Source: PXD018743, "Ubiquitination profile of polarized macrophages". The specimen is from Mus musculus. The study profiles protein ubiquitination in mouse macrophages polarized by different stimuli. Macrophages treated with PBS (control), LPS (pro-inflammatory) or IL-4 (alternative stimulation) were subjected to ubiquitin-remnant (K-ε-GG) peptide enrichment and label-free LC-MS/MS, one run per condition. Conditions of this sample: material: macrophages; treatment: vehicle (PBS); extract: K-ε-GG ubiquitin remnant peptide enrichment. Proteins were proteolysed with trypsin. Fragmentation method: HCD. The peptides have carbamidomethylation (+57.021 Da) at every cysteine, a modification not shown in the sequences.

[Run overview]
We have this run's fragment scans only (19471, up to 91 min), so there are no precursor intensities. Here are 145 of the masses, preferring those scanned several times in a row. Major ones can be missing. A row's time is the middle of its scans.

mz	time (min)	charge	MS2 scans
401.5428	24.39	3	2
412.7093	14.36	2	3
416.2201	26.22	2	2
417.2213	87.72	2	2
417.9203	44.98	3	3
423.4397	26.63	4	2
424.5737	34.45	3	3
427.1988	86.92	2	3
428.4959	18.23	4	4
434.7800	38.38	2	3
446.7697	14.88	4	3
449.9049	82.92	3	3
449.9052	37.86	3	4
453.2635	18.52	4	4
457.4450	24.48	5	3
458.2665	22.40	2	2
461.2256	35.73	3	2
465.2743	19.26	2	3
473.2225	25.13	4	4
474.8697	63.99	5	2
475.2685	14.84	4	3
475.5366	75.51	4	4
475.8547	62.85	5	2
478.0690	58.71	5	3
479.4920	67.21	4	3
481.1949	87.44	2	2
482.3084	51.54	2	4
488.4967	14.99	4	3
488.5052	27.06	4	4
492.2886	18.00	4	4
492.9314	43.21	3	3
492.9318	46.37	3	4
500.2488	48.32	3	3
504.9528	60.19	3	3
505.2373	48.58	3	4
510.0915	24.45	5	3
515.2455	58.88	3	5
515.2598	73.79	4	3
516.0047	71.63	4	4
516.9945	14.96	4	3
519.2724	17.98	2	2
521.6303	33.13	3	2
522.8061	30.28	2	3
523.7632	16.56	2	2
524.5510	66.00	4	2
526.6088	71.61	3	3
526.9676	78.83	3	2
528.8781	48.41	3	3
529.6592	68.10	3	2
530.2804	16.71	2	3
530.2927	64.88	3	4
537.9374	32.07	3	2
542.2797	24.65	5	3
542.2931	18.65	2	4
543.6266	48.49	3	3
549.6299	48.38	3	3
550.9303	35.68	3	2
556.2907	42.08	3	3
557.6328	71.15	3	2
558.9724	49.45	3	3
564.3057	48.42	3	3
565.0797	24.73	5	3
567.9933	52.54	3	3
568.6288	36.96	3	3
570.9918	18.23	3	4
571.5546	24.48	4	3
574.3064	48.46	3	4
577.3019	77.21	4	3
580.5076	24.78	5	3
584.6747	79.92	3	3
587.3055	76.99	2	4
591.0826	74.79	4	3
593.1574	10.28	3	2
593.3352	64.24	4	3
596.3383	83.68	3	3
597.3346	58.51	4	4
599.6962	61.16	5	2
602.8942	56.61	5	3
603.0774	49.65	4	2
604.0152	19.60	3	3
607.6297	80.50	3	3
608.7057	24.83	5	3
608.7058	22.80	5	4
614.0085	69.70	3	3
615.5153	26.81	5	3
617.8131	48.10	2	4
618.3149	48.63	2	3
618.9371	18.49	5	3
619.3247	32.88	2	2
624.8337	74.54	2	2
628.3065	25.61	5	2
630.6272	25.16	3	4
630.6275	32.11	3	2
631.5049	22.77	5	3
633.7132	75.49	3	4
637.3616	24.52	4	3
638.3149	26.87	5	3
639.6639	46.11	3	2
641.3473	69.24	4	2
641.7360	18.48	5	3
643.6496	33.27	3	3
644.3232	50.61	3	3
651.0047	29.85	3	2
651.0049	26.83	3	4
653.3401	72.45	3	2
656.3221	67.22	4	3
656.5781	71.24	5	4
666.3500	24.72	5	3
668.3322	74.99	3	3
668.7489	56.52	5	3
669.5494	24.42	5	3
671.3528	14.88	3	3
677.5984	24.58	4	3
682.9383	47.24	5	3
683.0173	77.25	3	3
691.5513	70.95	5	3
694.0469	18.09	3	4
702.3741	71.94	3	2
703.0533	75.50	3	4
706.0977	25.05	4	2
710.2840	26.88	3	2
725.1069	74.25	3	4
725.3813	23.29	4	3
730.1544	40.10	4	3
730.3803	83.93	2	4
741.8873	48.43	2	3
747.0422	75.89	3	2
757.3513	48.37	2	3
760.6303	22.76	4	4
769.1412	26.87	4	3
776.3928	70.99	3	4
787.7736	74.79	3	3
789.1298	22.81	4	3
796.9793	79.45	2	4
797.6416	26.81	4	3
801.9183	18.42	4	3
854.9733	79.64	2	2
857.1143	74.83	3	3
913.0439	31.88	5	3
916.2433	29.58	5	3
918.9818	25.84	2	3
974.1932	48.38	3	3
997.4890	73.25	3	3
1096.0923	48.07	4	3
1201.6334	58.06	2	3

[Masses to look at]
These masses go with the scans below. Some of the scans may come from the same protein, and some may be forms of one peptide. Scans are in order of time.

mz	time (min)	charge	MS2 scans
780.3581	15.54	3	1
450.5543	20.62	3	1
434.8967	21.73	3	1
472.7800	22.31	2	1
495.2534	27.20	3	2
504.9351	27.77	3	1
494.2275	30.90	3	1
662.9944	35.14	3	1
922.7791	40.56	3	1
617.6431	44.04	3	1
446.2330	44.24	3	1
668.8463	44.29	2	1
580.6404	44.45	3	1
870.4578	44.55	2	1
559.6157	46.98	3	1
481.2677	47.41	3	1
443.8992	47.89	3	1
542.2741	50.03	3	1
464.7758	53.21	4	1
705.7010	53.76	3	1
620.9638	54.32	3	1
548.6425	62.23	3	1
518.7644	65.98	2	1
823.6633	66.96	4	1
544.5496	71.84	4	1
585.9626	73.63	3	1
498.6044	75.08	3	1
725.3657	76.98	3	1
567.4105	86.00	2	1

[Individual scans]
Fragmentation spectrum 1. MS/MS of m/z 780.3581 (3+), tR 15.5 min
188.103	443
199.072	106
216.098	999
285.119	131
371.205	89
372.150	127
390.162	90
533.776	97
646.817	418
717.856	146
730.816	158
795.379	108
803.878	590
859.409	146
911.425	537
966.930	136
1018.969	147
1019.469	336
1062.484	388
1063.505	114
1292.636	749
Fragment matches: 371.205 y3 +HSK | 533.776 y8^2 | 1292.636 y10 +PE | 646.817 y10^2 | 717.856 y12^2 +AA | 803.878 y14^2 +GD | 911.425 y16^2 +SQ | 1018.969 y18^2 +SQ | 1062.484 y19^2 +S | 216.098 b2 +NT | 390.162 b4 +SS | 795.379 y14-NH3^2 | 859.409 y15-NH3^2 | 966.930 y17-NH3^2 | 199.072 b2-NH3 | 285.119 b3-H2O | 372.150 b4-H2O | 188.103 a2 | 1019.469 y18^2 13C
Match: NTSSQSQGDAAPESTK(gg)HQHSK (fairly high)
From: Kinetochore-associated protein 1 (Kntc1, Q8C3Y4)

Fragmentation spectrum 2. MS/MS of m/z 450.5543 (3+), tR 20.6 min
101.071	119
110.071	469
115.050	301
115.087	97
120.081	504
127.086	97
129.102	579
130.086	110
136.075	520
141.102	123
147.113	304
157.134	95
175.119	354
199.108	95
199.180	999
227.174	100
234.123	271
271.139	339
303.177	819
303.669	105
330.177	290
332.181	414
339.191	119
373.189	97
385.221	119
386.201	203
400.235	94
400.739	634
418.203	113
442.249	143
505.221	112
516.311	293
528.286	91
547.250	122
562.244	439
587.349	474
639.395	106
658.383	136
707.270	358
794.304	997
Fragment matches: 175.119 y1 +R | 303.177 y2 +Q | 418.203 y3 +D | 547.250 y4 +E | 707.270 y5 +C | 794.304 y6 +S | 562.244 y8^2 +SK(gg) | 227.174 b2 +II | 199.180 a2 | 101.071 Q immonium
Match: IISK(gg)SCEDQR (high)
From: Arf-GAP with coiled-coil, ANK repeat and PH domain-containing protein 2 (Acap2, Q6ZQK5)

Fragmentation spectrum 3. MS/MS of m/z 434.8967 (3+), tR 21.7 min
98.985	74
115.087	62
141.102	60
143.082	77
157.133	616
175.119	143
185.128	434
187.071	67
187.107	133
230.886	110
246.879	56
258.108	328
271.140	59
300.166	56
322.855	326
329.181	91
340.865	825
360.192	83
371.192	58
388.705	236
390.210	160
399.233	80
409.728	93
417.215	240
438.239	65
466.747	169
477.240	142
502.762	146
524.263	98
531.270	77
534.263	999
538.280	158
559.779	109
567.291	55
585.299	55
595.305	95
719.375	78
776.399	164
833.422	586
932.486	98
Fragment matches: 175.119 y1 +R | 390.210 y3 +SQ | 477.240 y4 +S | 534.263 y5 +G | 776.399 y6 +K(gg) | 388.705 y6^2 | 833.422 y7 +G | 417.215 y7^2 | 932.486 y8 +V | 466.747 y8^2 | 524.263 y9^2 +D | 559.779 y10^2 +A | 595.305 y11^2 +A | 185.128 b2 +LA | 371.192 b4 +AD | 157.133 a2 | 115.087 internal AA-CO | 143.082 internal AA | 187.071 internal AD | 258.108 internal AAD | 300.166 internal GK(gg) | 399.233 internal VGK(gg)
Match: LAADVGK(gg)GSSQR (high)
From: ADP/ATP translocase 1 (Slc25a4, P48962)

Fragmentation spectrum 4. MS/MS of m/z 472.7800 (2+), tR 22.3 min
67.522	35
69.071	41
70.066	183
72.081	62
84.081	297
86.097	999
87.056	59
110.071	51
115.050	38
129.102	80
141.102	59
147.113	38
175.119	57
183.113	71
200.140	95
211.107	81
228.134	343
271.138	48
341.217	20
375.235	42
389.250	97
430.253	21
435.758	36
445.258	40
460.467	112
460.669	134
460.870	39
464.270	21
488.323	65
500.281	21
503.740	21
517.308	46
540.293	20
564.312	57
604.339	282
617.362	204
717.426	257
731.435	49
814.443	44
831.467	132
Fragment matches: 147.113 y1 +K | 389.250 y2 +K(gg) | 517.308 y3 +Q | 604.339 y4 +S | 717.426 y5 +L | 831.467 y6 +N | 228.134 b2 +IN | 341.217 b3 +L | 129.102 y1-H2O | 500.281 y3-NH3 | 814.443 y6-NH3 | 211.107 b2-NH3 | 200.140 a2 | 464.270 prec-NH3^2 | 84.081 K-NH3 immonium | 86.097 L/I immonium | 87.056 N immonium
Match: INLSQK(gg)K (high)
From: Coatomer subunit beta (Copb1, Q9JIF7)

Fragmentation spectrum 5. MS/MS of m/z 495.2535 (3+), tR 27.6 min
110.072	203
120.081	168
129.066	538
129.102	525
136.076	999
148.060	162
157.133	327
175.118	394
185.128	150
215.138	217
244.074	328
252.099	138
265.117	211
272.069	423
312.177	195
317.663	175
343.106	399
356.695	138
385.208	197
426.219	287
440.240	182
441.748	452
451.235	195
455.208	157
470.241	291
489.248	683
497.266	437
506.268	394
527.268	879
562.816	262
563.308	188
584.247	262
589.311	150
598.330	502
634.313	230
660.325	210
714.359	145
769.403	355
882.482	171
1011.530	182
Fragment matches: 175.118 y1 +R | 312.177 y2 +H | 426.219 y3 +N | 527.268 y4 +T | 769.403 y5 +K(gg) | 385.208 y5^2 | 882.482 y6 +L | 441.748 y6^2 | 1011.530 y7 +E | 506.268 y7^2 | 562.816 y8^2 +I | 598.330 y9^2 +A | 497.266 y7-H2O^2 | 272.069 b2-NH3 | 343.106 b3-NH3 | 455.208 b4-H2O | 584.247 b5-H2O | 470.241 b7-H2O^2 | 489.248 prec-H2O^3 | 157.133 internal AI-CO | 185.128 internal AI | 110.072 H immonium
Match: QCAIELK(gg)TNHR (high)
From: DNA helicase B (Helb, Q6NVF4)

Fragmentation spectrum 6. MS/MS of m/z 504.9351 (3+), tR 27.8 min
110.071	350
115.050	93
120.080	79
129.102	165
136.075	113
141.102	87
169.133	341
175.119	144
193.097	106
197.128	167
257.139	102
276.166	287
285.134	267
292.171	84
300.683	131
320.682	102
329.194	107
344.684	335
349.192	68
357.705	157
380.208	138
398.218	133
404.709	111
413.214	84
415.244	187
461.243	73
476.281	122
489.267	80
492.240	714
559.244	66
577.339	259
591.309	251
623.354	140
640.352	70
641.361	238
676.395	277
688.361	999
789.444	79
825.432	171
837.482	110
Fragment matches: 175.119 y1 +R | 276.166 y2 +T | 492.240 y4 +SE | 591.309 y5 +V | 688.361 y6 +P | 344.684 y6^2 | 285.134 b2 +HF | 398.218 b3 +L | 640.352 b4 +K(gg) | 320.682 b4^2 | 349.192 b5^2 +G | 825.432 b6 +Q | 380.208 b3-H2O | 404.709 b6-NH3^2 | 257.139 a2 | 169.133 internal PV-CO | 197.128 internal PV | 110.071 H immonium | 120.080 F immonium
Match: HFLK(gg)GQPVSETR (high)
From: Threonylcarbamoyladenosine tRNA methylthiotransferase (Cdkal1, Q91WE6)

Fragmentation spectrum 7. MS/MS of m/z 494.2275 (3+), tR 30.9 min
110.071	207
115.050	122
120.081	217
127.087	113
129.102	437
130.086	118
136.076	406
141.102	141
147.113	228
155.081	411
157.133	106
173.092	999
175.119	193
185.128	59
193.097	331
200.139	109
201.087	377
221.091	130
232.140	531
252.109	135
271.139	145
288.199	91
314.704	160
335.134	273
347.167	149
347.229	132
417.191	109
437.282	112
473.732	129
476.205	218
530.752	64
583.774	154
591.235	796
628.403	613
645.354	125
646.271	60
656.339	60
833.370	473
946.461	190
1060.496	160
Fragment matches: 175.119 y1 +R | 232.140 y2 +G | 347.167 y3 +D | 476.205 y4 +E | 591.235 y5 +D | 833.370 y6 +K(gg) | 417.191 y6^2 | 946.461 y7 +L | 473.732 y7^2 | 1060.496 y8 +N | 530.752 y8^2 | 201.087 b2 +AE | 173.092 a2 | 193.097 internal GY-CO | 221.091 internal GY | 335.134 internal GYN | 136.076 Y immonium
Match: AEGYNLK(gg)DEDGR (high)
From: Serine/threonine-protein phosphatase 2A 55 kDa regulatory subunit B delta isoform (Ppp2r2d, Q925E7)

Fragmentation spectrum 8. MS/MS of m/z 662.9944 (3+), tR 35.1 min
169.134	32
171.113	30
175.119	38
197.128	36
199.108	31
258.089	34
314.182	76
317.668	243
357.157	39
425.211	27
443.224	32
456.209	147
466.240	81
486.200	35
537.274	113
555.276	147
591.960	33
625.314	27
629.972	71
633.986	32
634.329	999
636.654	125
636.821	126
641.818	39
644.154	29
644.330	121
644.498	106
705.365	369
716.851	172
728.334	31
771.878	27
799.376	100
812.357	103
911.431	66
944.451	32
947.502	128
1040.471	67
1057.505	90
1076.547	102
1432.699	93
Fragment matches: 175.119 y1 +R | 466.240 y3 +YQ | 537.274 y4 +A | 634.329 y5 +P | 317.668 y5^2 | 705.365 y6 +A | 947.502 y7 +K(gg) | 1076.547 y8 +E | 1432.699 y11 +PCV | 716.851 y11^2 | 944.451 y15^2 | 629.972 y15^3 | 197.128 b2 +VP | 555.276 b5 +TEQ | 812.357 b7 +PC | 911.431 b8 +V | 1040.471 b9 +E | 771.878 y12-H2O^2 | 169.134 a2 | 171.113 internal PT-CO | 199.108 internal PT | 258.089 internal PC | 314.182 internal K(gg)A | 357.157 internal PCV | 425.211 internal EK(gg)A-H2O | 443.224 internal EK(gg)A | 456.209 internal PTEQ | 486.200 internal PCVE | 728.334 internal PCVEK(gg) | 799.376 internal PCVEK(gg)A
Match: VPTEQPCVEK(gg)APAYQR (high)
From: DNA replication factor Cdt1 (Cdt1, Q8R4E9)

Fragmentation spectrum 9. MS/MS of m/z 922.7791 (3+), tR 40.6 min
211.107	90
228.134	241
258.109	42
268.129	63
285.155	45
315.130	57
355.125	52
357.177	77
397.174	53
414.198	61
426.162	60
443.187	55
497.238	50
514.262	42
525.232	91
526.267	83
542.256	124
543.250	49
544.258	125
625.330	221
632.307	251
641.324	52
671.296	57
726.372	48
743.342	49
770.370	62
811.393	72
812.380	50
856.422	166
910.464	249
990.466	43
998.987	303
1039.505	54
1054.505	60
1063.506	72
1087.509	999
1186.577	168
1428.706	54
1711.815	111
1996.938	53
Fragment matches: 268.129 y4^2 | 632.307 y5 +P | 1087.509 y9 | 544.258 y9^2 | 1186.577 y10 +V | 1428.706 y11 +K(gg) | 856.422 y14^2 +PDA | 998.987 y17^2 +PST | 1063.506 y18^2 +E | 228.134 b2 +VQ | 357.177 b3 +E | 542.256 b5 +NA | 641.324 b6 +V | 770.370 b7 +E | 743.342 y6-NH3 | 1054.505 y18-H2O^2 | 211.107 b2-NH3 | 525.232 b5-NH3 | 514.262 a5 | 258.109 internal QE | 285.155 internal NAV | 315.130 internal ENA | 414.198 internal ENAV | 443.187 internal QENA | 625.330 internal PDAK(gg)V
Match: VQENAVEPSTPDAK(gg)VPTEQPCVEK (high)
From: DNA replication factor Cdt1 (Cdt1, Q8R4E9)

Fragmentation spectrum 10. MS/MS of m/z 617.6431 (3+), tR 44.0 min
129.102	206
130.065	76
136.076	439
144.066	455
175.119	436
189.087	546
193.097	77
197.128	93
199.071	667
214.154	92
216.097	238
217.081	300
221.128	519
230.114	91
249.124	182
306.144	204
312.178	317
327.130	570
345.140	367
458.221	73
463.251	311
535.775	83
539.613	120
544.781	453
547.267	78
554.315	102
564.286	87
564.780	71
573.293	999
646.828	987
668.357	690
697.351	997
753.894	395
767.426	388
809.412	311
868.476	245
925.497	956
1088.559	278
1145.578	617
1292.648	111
Fragment matches: 175.119 y1 +R | 312.178 y2 +H | 554.315 y3 +K(gg) | 668.357 y4 +N | 767.426 y5 +V | 868.476 y6 +T | 925.497 y7 +G | 463.251 y7^2 | 1088.559 y8 +Y | 544.781 y8^2 | 1145.578 y9 +G | 573.293 y9^2 | 1292.648 y10 +F | 646.828 y10^2 | 697.351 y11^2 +T | 753.894 y12^2 +L | 217.081 b2 +DT | 345.140 b3 +Q | 458.221 b4 +L | 535.775 y8-H2O^2 | 564.286 y9-H2O^2 | 564.780 y9-NH3^2 | 809.412 y13-NH3^2 | 199.071 b2-H2O | 327.130 b3-H2O | 189.087 a2 | 221.128 internal TF-CO | 230.114 internal TQ | 249.124 internal TF | 306.144 internal TFG | 136.076 Y immonium
Match: DTQLTFGYGTVNK(gg)HR (high)
From: Transmembrane protein 104 (Tmem104, Q3TB48)

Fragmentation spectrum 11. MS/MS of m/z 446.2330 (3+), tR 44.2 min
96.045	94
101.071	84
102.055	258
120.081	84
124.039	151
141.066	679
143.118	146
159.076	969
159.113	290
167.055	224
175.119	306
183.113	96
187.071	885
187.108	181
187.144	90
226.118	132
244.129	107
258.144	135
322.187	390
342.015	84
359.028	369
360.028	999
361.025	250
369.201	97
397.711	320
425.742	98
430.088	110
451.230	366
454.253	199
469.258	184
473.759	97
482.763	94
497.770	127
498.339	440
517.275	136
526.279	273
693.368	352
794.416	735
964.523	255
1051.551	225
Fragment matches: 175.119 y1 +R | 322.187 y2 +F | 451.230 y3 +E | 226.118 y3^2 | 693.368 y4 +K(gg) | 794.416 y5 +T | 397.711 y5^2 | 454.253 y6^2 +L | 964.523 y7 +G | 482.763 y7^2 | 1051.551 y8 +S | 526.279 y8^2 | 187.071 b2 +GE | 473.759 y7-H2O^2 | 517.275 y8-H2O^2 | 159.076 a2 | 258.144 a3 | 159.113 internal VS-CO | 187.108 internal VS | 244.129 internal VSG | 102.055 E immonium | 120.081 F immonium
Match: GEVSGLTK(gg)EFR (high)
From: Threonylcarbamoyladenosine tRNA methylthiotransferase (Cdkal1, Q91WE6)

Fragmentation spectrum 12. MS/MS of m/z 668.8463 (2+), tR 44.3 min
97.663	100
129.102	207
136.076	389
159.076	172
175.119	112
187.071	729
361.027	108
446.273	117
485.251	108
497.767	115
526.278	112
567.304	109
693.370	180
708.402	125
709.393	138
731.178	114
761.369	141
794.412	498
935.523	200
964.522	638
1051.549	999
Same neutral mass as scan 11, at another charge and at about the same time. Recurring here: that scan's b2, y1, y4, y5, y7, y8 and y8^2.
Fragment matches: 175.119 y1 +R | 693.370 y4 +K(gg)EF | 794.412 y5 +T | 964.522 y7 +GL | 1051.549 y8 +S | 526.278 y8^2 | 187.071 b2 +GE | 567.304 y9-NH3^2 | 159.076 a2
Match: GEVSGLTK(gg)EFR (high)
From: Threonylcarbamoyladenosine tRNA methylthiotransferase (Cdkal1, Q91WE6)

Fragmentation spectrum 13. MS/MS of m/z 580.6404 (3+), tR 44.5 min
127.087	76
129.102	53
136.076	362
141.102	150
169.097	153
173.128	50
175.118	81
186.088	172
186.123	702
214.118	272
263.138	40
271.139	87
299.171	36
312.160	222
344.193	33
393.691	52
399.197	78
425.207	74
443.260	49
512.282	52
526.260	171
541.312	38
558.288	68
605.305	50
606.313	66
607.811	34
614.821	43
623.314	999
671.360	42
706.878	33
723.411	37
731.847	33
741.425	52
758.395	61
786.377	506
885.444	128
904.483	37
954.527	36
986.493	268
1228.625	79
Fragment matches: 175.118 y1 +R | 526.260 y4 +TSY | 623.314 y5 +P | 312.160 y5^2 | 786.377 y6 +Y | 393.691 y6^2 | 885.444 y7 +V | 986.493 y8 +T | 1228.625 y9 +K(gg) | 614.821 y9^2 | 671.360 y10^2 +I | 214.118 b2 +NV | 271.139 b3 +G | 399.197 b4 +Q | 512.282 b5 +I | 954.527 b8 +K(gg)TV | 605.305 y5-H2O | 186.123 a2 | 186.088 internal GQ | 263.138 internal VY | 299.171 internal GQI | 344.193 internal K(gg)T | 443.260 internal K(gg)TV | 541.312 internal GQIK(gg) | 136.076 Y immonium
Match: NVGQIK(gg)TVYPTSYR (high)
From: DNA replication factor Cdt1 (Cdt1, Q8R4E9)

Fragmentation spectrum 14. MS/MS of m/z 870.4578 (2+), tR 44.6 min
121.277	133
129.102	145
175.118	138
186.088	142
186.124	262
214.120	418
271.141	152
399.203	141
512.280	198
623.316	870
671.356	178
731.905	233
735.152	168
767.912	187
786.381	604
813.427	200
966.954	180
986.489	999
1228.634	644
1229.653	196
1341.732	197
Same neutral mass as scan 13, at another charge and at about the same time. Recurring here: that scan's b4, b5, y1, y5, y6, y8, y9 and y10^2.
Fragment matches: 175.118 y1 +R | 623.316 y5 | 786.381 y6 +Y | 986.489 y8 +TV | 1228.634 y9 +K(gg) | 1341.732 y10 +I | 671.356 y10^2 | 813.427 y13^2 +VGQ | 214.120 b2 +NV | 271.141 b3 +G | 399.203 b4 +Q | 512.280 b5 +I | 186.124 a2 | 186.088 internal GQ
Match: NVGQIK(gg)TVYPTSYR (high)
From: DNA replication factor Cdt1 (Cdt1, Q8R4E9)

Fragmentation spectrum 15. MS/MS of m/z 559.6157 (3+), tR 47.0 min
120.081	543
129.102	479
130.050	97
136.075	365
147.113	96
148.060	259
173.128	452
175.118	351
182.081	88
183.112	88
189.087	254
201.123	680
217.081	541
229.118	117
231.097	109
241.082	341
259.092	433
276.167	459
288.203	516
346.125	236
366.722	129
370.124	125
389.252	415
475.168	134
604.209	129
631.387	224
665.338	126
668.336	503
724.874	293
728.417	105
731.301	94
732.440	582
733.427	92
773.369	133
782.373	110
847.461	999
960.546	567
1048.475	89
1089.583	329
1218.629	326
Fragment matches: 175.118 y1 +R | 276.167 y2 +T | 389.252 y3 +L | 631.387 y4 +K(gg) | 732.440 y5 +T | 366.722 y5^2 | 847.461 y6 +D | 960.546 y7 +L | 1089.583 y8 +E | 1218.629 y9 +E | 782.373 y12^2 +SEE | 201.123 b2 +IS | 665.338 y10-H2O^2 | 773.369 y12-H2O^2 | 183.112 b2-H2O | 173.128 a2 | 189.087 internal SE-CO | 217.081 internal SE | 229.118 internal LD | 231.097 internal EE-CO | 241.082 internal EE-H2O | 259.092 internal EE | 346.125 internal SEE | 475.168 internal SEEE
Match: ISEEEELDTK(gg)LTR (high)
From: Astrocytic phosphoprotein PEA-15 (Pea15, Q62048)

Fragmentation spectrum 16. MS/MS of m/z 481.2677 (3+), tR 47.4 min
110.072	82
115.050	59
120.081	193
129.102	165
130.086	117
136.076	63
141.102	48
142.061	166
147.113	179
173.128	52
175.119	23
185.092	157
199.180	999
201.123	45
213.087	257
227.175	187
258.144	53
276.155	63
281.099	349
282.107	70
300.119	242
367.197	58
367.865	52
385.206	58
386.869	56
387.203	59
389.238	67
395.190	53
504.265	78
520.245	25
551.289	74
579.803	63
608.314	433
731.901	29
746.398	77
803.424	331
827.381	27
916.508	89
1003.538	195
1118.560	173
Fragment matches: 147.113 y1 +K | 276.155 y2 +E | 389.238 y3 +I | 504.265 y4 +D | 746.398 y5 +K(gg) | 803.424 y6 +G | 916.508 y7 +I | 1003.538 y8 +S | 1118.560 y9 +D | 608.314 y10^2 +P | 227.175 b2 +LI | 129.102 y1-H2O | 130.086 y1-NH3 | 258.144 y2-H2O | 199.180 a2 | 173.128 internal SI-CO | 185.092 internal PD-CO | 201.123 internal SI | 213.087 internal PD | 282.107 internal PDS-H2O | 300.119 internal PDS
Match: LIPDSIGK(gg)DIEK (high)
From: Small ribosomal subunit protein eS1 (Rps3a, P97351)

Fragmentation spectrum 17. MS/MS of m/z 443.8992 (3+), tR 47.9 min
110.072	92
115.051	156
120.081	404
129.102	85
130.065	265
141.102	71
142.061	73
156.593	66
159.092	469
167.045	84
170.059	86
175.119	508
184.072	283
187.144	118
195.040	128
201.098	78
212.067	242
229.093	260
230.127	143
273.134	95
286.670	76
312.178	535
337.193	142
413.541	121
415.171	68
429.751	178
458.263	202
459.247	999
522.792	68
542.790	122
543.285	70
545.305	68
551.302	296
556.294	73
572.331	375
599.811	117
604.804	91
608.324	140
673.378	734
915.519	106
Fragment matches: 175.119 y1 +R | 312.178 y2 +H | 156.593 y2^2 | 459.247 y3 +F | 230.127 y3^2 | 572.331 y4 +L | 286.670 y4^2 | 673.378 y5 +T | 337.193 y5^2 | 915.519 y6 +K(gg) | 458.263 y6^2 | 551.302 y7^2 +W | 608.324 y8^2 +N | 229.093 b2 +NN | 415.171 b3 +W | 542.790 y7-NH3^2 | 599.811 y8-NH3^2 | 212.067 b2-NH3 | 201.098 a2 | 110.072 H immonium | 120.081 F immonium | 159.092 W immonium
Match: NNWK(gg)TLFHR (high)
From: Transmembrane protein 104 (Tmem104, Q3TB48)

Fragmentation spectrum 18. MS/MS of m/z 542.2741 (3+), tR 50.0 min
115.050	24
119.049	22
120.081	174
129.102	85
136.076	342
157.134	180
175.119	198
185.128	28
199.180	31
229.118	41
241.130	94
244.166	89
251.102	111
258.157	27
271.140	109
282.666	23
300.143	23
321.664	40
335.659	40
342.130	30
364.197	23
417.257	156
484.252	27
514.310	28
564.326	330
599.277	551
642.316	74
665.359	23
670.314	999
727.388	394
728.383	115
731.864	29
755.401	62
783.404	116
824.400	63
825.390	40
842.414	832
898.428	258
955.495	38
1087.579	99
Fragment matches: 175.119 y1 +R | 417.257 y2 +K(gg) | 564.326 y3 +F | 282.666 y3^2 | 727.388 y4 +Y | 364.197 y4^2 | 842.414 y5 +D | 955.495 y6 +I | 258.157 b2 +TR | 484.252 b4 +PE | 599.277 b5 +D | 300.143 b5^2 | 670.314 b6 +A | 335.659 b6^2 | 783.404 b7 +I | 898.428 b8 +D | 824.400 y5-H2O | 825.390 y5-NH3 | 241.130 b2-NH3 | 642.316 a6 | 755.401 a7 | 157.134 internal AI-CO | 185.128 internal AI | 229.118 internal ID | 342.130 internal PED | 120.081 F immonium | 136.076 Y immonium
Match: TRPEDAIDYFK(gg)R (high)
From: 28S rRNA (cytosine-C(5))-methyltransferase (Nsun5, Q8K4F6)

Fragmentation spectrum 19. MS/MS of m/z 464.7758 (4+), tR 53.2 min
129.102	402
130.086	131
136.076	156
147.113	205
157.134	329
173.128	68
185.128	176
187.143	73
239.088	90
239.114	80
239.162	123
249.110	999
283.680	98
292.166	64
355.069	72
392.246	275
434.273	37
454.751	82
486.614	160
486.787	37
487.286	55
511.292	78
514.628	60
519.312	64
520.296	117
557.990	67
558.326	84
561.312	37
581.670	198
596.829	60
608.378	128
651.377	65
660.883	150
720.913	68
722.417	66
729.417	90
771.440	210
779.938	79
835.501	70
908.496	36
Fragment matches: 147.113 y1 +K | 608.378 y5 | 771.440 y6 +Y | 908.496 y7 +H | 454.751 y7^2 | 511.292 y8^2 +L | 660.883 y11^2 +SLV | 729.417 y12^2 +H | 486.614 y12^3 | 779.938 y13^2 +T | 520.296 y13^3 | 557.990 y14^3 +L | 581.670 y15^3 +A | 185.128 b2 +LA | 835.501 b8 | 129.102 y1-H2O | 130.086 y1-NH3 | 157.134 a2 | 239.114 internal TH | 292.166 internal YK | 136.076 Y immonium | 558.326 y14^3 13C
Match: LALTHSLVLHYGLYKK (high)
From: Histone deacetylase 3 (Hdac3, O88895)

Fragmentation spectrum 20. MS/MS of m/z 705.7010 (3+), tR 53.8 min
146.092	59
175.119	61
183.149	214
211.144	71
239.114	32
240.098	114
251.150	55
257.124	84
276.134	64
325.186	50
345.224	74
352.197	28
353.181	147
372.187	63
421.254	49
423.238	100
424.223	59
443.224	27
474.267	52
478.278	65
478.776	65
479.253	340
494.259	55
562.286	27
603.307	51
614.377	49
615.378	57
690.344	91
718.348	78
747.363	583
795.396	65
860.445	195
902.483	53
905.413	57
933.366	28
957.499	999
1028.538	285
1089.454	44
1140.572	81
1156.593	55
Fragment matches: 175.119 y1 +R | 345.224 y3 +GL | 474.267 y4 +E | 603.307 y5 +E | 690.344 y6 +S | 747.363 y7 +G | 860.445 y8 +I | 957.499 y9 +P | 479.253 y9^2 | 1028.538 y10 +A | 1156.593 y11 +Q | 257.124 b2 +QQ | 239.114 b2-H2O | 240.098 b2-NH3 | 352.197 b3-H2O | 353.181 b3-NH3 | 423.238 b4-H2O | 424.223 b4-NH3 | 795.396 b6-NH3 | 1140.572 b9-H2O | 183.149 internal PI-CO | 211.144 internal PI | 276.134 internal FQ | 372.187 internal K(gg)E | 443.224 internal AK(gg)E
Match: QQLAK(gg)EFQAPIGSEEGLR (high)
From: Exonuclease 3'-5' domain-containing protein 2 (Exd2, Q8VEG4)

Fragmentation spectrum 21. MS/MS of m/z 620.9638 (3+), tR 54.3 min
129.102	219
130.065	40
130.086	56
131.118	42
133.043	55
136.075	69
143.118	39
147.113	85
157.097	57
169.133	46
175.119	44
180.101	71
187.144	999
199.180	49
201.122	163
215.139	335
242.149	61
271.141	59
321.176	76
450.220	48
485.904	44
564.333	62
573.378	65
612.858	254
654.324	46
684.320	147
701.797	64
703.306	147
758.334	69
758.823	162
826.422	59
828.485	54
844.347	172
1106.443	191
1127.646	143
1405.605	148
Fragment matches: 147.113 y1 +K | 321.176 y3 +SS | 450.220 y4 +E | 684.320 y6 +SF | 844.347 y7 +C | 1106.443 y9 +DF | 1405.605 y11 +GK(gg) | 703.306 y11^2 | 215.139 b2 +TL | 129.102 y1-H2O | 130.086 y1-NH3 | 758.334 y12-H2O^2 | 758.823 y12-NH3^2 | 187.144 a2 | 242.149 internal LQ | 133.043 C(cam) immonium
Match: TLLQGK(gg)DFCSFESSK (high)
From: DNA helicase B (Helb, Q6NVF4)

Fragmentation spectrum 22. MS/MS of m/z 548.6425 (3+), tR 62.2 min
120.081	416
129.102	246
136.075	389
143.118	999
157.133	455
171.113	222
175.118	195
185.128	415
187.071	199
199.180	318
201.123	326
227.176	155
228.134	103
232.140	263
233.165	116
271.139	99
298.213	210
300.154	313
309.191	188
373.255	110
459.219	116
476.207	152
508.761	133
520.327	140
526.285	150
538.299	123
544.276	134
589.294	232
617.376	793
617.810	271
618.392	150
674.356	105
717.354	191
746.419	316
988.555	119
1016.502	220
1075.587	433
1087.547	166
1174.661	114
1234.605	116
Fragment matches: 175.118 y1 +R | 373.255 y3 +VV | 520.327 y4 +F | 617.376 y5 +P | 309.191 y5^2 | 746.419 y6 +E | 988.555 y7 +K(gg) | 1075.587 y8 +S | 538.299 y8^2 | 1174.661 y9 +V | 171.113 b2 +GI | 228.134 b3 +G | 143.118 a2 | 187.071 internal GE | 300.154 internal IGE | 459.219 internal SK(gg)E | 120.081 F immonium
Match: GIGELVSK(gg)EPFVVR (high)
From: Exonuclease 3'-5' domain-containing protein 2 (Exd2, Q8VEG4)

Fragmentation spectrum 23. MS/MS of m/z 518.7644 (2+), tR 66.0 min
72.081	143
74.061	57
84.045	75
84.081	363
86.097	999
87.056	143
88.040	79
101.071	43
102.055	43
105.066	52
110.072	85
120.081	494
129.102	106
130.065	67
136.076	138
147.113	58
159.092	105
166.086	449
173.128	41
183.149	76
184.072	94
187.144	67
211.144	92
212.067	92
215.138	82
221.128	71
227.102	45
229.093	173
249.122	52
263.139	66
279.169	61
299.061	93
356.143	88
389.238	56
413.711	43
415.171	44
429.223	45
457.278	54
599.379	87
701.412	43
Compared with scan 17, this peptide measures about 293.16 Da lighter. Recurring here: scan 17's b2 and b3. Moved by the same mass: scan 17's y3 to 166.086 (y1 here), y4 to 279.169 (y2 here).
Fragment matches: 166.086 y1 +F | 279.169 y2 +L | 229.093 b2 +NN | 415.171 b3 +W | 212.067 b2-NH3 | 87.056 a1 | 187.144 internal TL-CO | 215.138 internal TL | 429.223 internal WK(gg) | 457.278 internal K(gg)TL | 74.061 T immonium | 86.097 L/I immonium | 120.081 F immonium | 159.092 W immonium
Match: NNWK(gg)TLF (fairly high)
From: Transmembrane protein 104 (Tmem104, Q3TB48)

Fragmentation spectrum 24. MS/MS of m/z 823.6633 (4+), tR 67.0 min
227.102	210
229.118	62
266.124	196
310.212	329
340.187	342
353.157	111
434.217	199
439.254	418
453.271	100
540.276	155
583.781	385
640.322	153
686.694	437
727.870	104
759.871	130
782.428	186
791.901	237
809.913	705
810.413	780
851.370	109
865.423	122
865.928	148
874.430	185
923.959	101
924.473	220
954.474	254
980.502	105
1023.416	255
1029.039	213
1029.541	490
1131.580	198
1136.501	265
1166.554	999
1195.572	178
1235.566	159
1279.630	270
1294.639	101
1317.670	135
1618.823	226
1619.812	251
Fragment matches: none made
Match: unknown

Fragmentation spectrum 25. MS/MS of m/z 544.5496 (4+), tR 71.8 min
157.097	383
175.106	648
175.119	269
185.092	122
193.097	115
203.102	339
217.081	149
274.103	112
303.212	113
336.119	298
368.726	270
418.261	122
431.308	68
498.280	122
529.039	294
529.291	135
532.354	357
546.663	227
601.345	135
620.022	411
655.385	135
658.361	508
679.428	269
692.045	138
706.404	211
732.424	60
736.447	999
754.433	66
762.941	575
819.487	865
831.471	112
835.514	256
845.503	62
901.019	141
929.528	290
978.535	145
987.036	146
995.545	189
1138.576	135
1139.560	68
Fragment matches: 175.119 y1 +R | 303.212 y2 +K | 431.308 y3 +K | 532.354 y4 +T | 679.428 y5 +F | 736.447 y6 +G | 368.726 y6^2 | 835.514 y7 +V | 418.261 y7^2 | 995.545 y8 +C | 498.280 y8^2 | 706.404 y11^2 +RLF | 762.941 y12^2 +L | 819.487 y13^2 +L | 546.663 y13^3 | 901.019 y14^2 +Y | 929.528 y15^2 +G | 620.022 y15^3 | 987.036 y16^2 +D | 658.361 y16^3 | 692.045 y17^3 +T | 203.102 b2 +TT | 754.433 y12-NH3^2 | 185.092 b2-H2O | 175.106 a2 | 157.097 internal VG | 217.081 internal TD | 274.103 internal TDG | 336.119 internal DGY
Match: TTDGYLLRLFCVGFTKKR (high)
From: Small ribosomal subunit protein eS1 (Rps3a, P97351)

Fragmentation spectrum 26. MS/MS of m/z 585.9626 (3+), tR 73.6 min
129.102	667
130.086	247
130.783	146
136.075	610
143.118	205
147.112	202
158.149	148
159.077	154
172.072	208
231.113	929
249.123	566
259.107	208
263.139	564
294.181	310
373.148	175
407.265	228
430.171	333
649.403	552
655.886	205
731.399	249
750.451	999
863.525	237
Fragment matches: 147.112 y1 +K | 294.181 y2 +F | 407.265 y3 +I | 649.403 y4 +K(gg) | 750.451 y5 +T | 129.102 y1-H2O | 130.086 y1-NH3 | 259.107 b2-H2O | 373.148 b3-H2O | 430.171 b4-H2O | 249.123 a2 | 172.072 internal NG
Match: EFNGLGDCLTK(gg)IFK (fairly high)
From: ADP/ATP translocase 1 (Slc25a4, P48962)

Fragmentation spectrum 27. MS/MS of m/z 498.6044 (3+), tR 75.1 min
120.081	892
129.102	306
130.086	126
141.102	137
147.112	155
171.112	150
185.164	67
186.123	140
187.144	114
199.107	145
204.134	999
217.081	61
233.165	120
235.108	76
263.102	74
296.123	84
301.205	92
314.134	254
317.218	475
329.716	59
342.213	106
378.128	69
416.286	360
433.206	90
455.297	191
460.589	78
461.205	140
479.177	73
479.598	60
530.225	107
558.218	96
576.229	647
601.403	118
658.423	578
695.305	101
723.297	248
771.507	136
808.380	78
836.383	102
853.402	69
Fragment matches: none made
Match: no confident match

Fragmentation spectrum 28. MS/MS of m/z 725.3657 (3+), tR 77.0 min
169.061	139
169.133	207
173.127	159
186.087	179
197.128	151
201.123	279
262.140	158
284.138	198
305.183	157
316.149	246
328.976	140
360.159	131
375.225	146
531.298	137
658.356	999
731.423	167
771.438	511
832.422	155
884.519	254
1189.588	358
Fragment matches: 262.140 y2 +DK | 375.225 y3 +L | 658.356 y5 +PW | 771.438 y6 +L | 884.519 y7 +I | 197.128 b2 +VP | 169.133 a2 | 284.138 internal PW
Match: VPVNDSFCEK(gg)ILPWLDK (fairly high)
From: Map kinase phosphatase-M A1 isoform (Dusp16, Q99MG6)

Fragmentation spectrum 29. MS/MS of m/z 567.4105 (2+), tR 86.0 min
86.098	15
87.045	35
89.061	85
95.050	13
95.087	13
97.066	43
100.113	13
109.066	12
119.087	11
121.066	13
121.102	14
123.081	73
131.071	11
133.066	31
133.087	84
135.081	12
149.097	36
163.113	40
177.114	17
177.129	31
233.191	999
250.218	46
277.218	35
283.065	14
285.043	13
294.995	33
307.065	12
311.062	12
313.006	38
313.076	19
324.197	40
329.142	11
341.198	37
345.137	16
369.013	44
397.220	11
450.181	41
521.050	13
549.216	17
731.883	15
Fragment matches: none made
Match: no confident match

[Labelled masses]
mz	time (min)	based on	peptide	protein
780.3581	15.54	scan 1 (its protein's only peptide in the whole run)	NTSSQSQGDAAPESTK(gg)HQHSK	Kntc1 (rests on one peptide)
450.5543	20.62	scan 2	IISK(gg)SCEDQR	Acap2
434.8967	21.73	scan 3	LAADVGK(gg)GSSQR	Slc25a4
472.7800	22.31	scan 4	INLSQK(gg)K	Copb1
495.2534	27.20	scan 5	QCAIELK(gg)TNHR	Helb
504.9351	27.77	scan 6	HFLK(gg)GQPVSETR	Cdkal1
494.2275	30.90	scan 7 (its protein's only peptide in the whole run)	AEGYNLK(gg)DEDGR	Ppp2r2d (rests on one peptide)
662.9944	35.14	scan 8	VPTEQPCVEK(gg)APAYQR	Cdt1
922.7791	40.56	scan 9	VQENAVEPSTPDAK(gg)VPTEQPCVEK	Cdt1
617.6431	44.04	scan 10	DTQLTFGYGTVNK(gg)HR	Tmem104
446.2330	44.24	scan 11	GEVSGLTK(gg)EFR	Cdkal1
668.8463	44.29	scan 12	GEVSGLTK(gg)EFR	Cdkal1
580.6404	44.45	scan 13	NVGQIK(gg)TVYPTSYR	Cdt1
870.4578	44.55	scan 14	NVGQIK(gg)TVYPTSYR	Cdt1
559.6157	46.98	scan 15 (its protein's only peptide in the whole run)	ISEEEELDTK(gg)LTR	Pea15 (rests on one peptide)
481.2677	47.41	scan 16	LIPDSIGK(gg)DIEK	Rps3a
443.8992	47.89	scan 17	NNWK(gg)TLFHR	Tmem104
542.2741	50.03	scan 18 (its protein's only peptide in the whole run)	TRPEDAIDYFK(gg)R	Nsun5 (rests on one peptide)
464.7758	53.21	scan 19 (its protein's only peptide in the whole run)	LALTHSLVLHYGLYKK	Hdac3 (rests on one peptide)
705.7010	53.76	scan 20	QQLAK(gg)EFQAPIGSEEGLR	Exd2
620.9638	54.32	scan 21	TLLQGK(gg)DFCSFESSK	Helb
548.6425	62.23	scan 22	GIGELVSK(gg)EPFVVR	Exd2
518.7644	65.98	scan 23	NNWK(gg)TLF	Tmem104
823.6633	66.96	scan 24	not assigned	-
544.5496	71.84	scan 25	TTDGYLLRLFCVGFTKKR	Rps3a
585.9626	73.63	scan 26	EFNGLGDCLTK(gg)IFK	Slc25a4
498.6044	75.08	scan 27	not assigned	-
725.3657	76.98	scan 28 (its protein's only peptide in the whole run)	VPVNDSFCEK(gg)ILPWLDK	Dusp16 (rests on one peptide)
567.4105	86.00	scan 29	not assigned	-

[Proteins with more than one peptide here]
- Scans 3 and 26: 2 peptides of ADP/ATP translocase 1 (Slc25a4, P48962). These scans cover residues 141-166 of its 298 residues.
- Scans 5 and 21: 2 peptides of DNA helicase B (Helb, Q6NVF4). These scans cover residues 625-635 and 706-720 of its 1074 residues.
- Scans 6, 11 and 12: 2 peptides of Threonylcarbamoyladenosine tRNA methylthiotransferase (Cdkal1, Q91WE6). These scans cover residues 484-495 and 508-518 of its 578 residues.
- Scans 8, 9, 13 and 14: 3 peptides of DNA replication factor Cdt1 (Cdt1, Q8R4E9). These scans cover residues 156-185 and 248-261 of its 557 residues.
- Scans 10, 17 and 23: 3 peptides of Transmembrane protein 104 (Tmem104, Q3TB48). These scans cover residues 378-386 and 448-462 of its 496 residues.
- Scans 16 and 25: 2 peptides of Small ribosomal subunit protein eS1 (Rps3a, P97351). These scans cover residues 129-146 and 188-199 of its 264 residues.
- Scans 20 and 22: 2 peptides of Exonuclease 3'-5' domain-containing protein 2 (Exd2, Q8VEG4). These scans cover residues 412-425 and 504-521 of its 650 residues.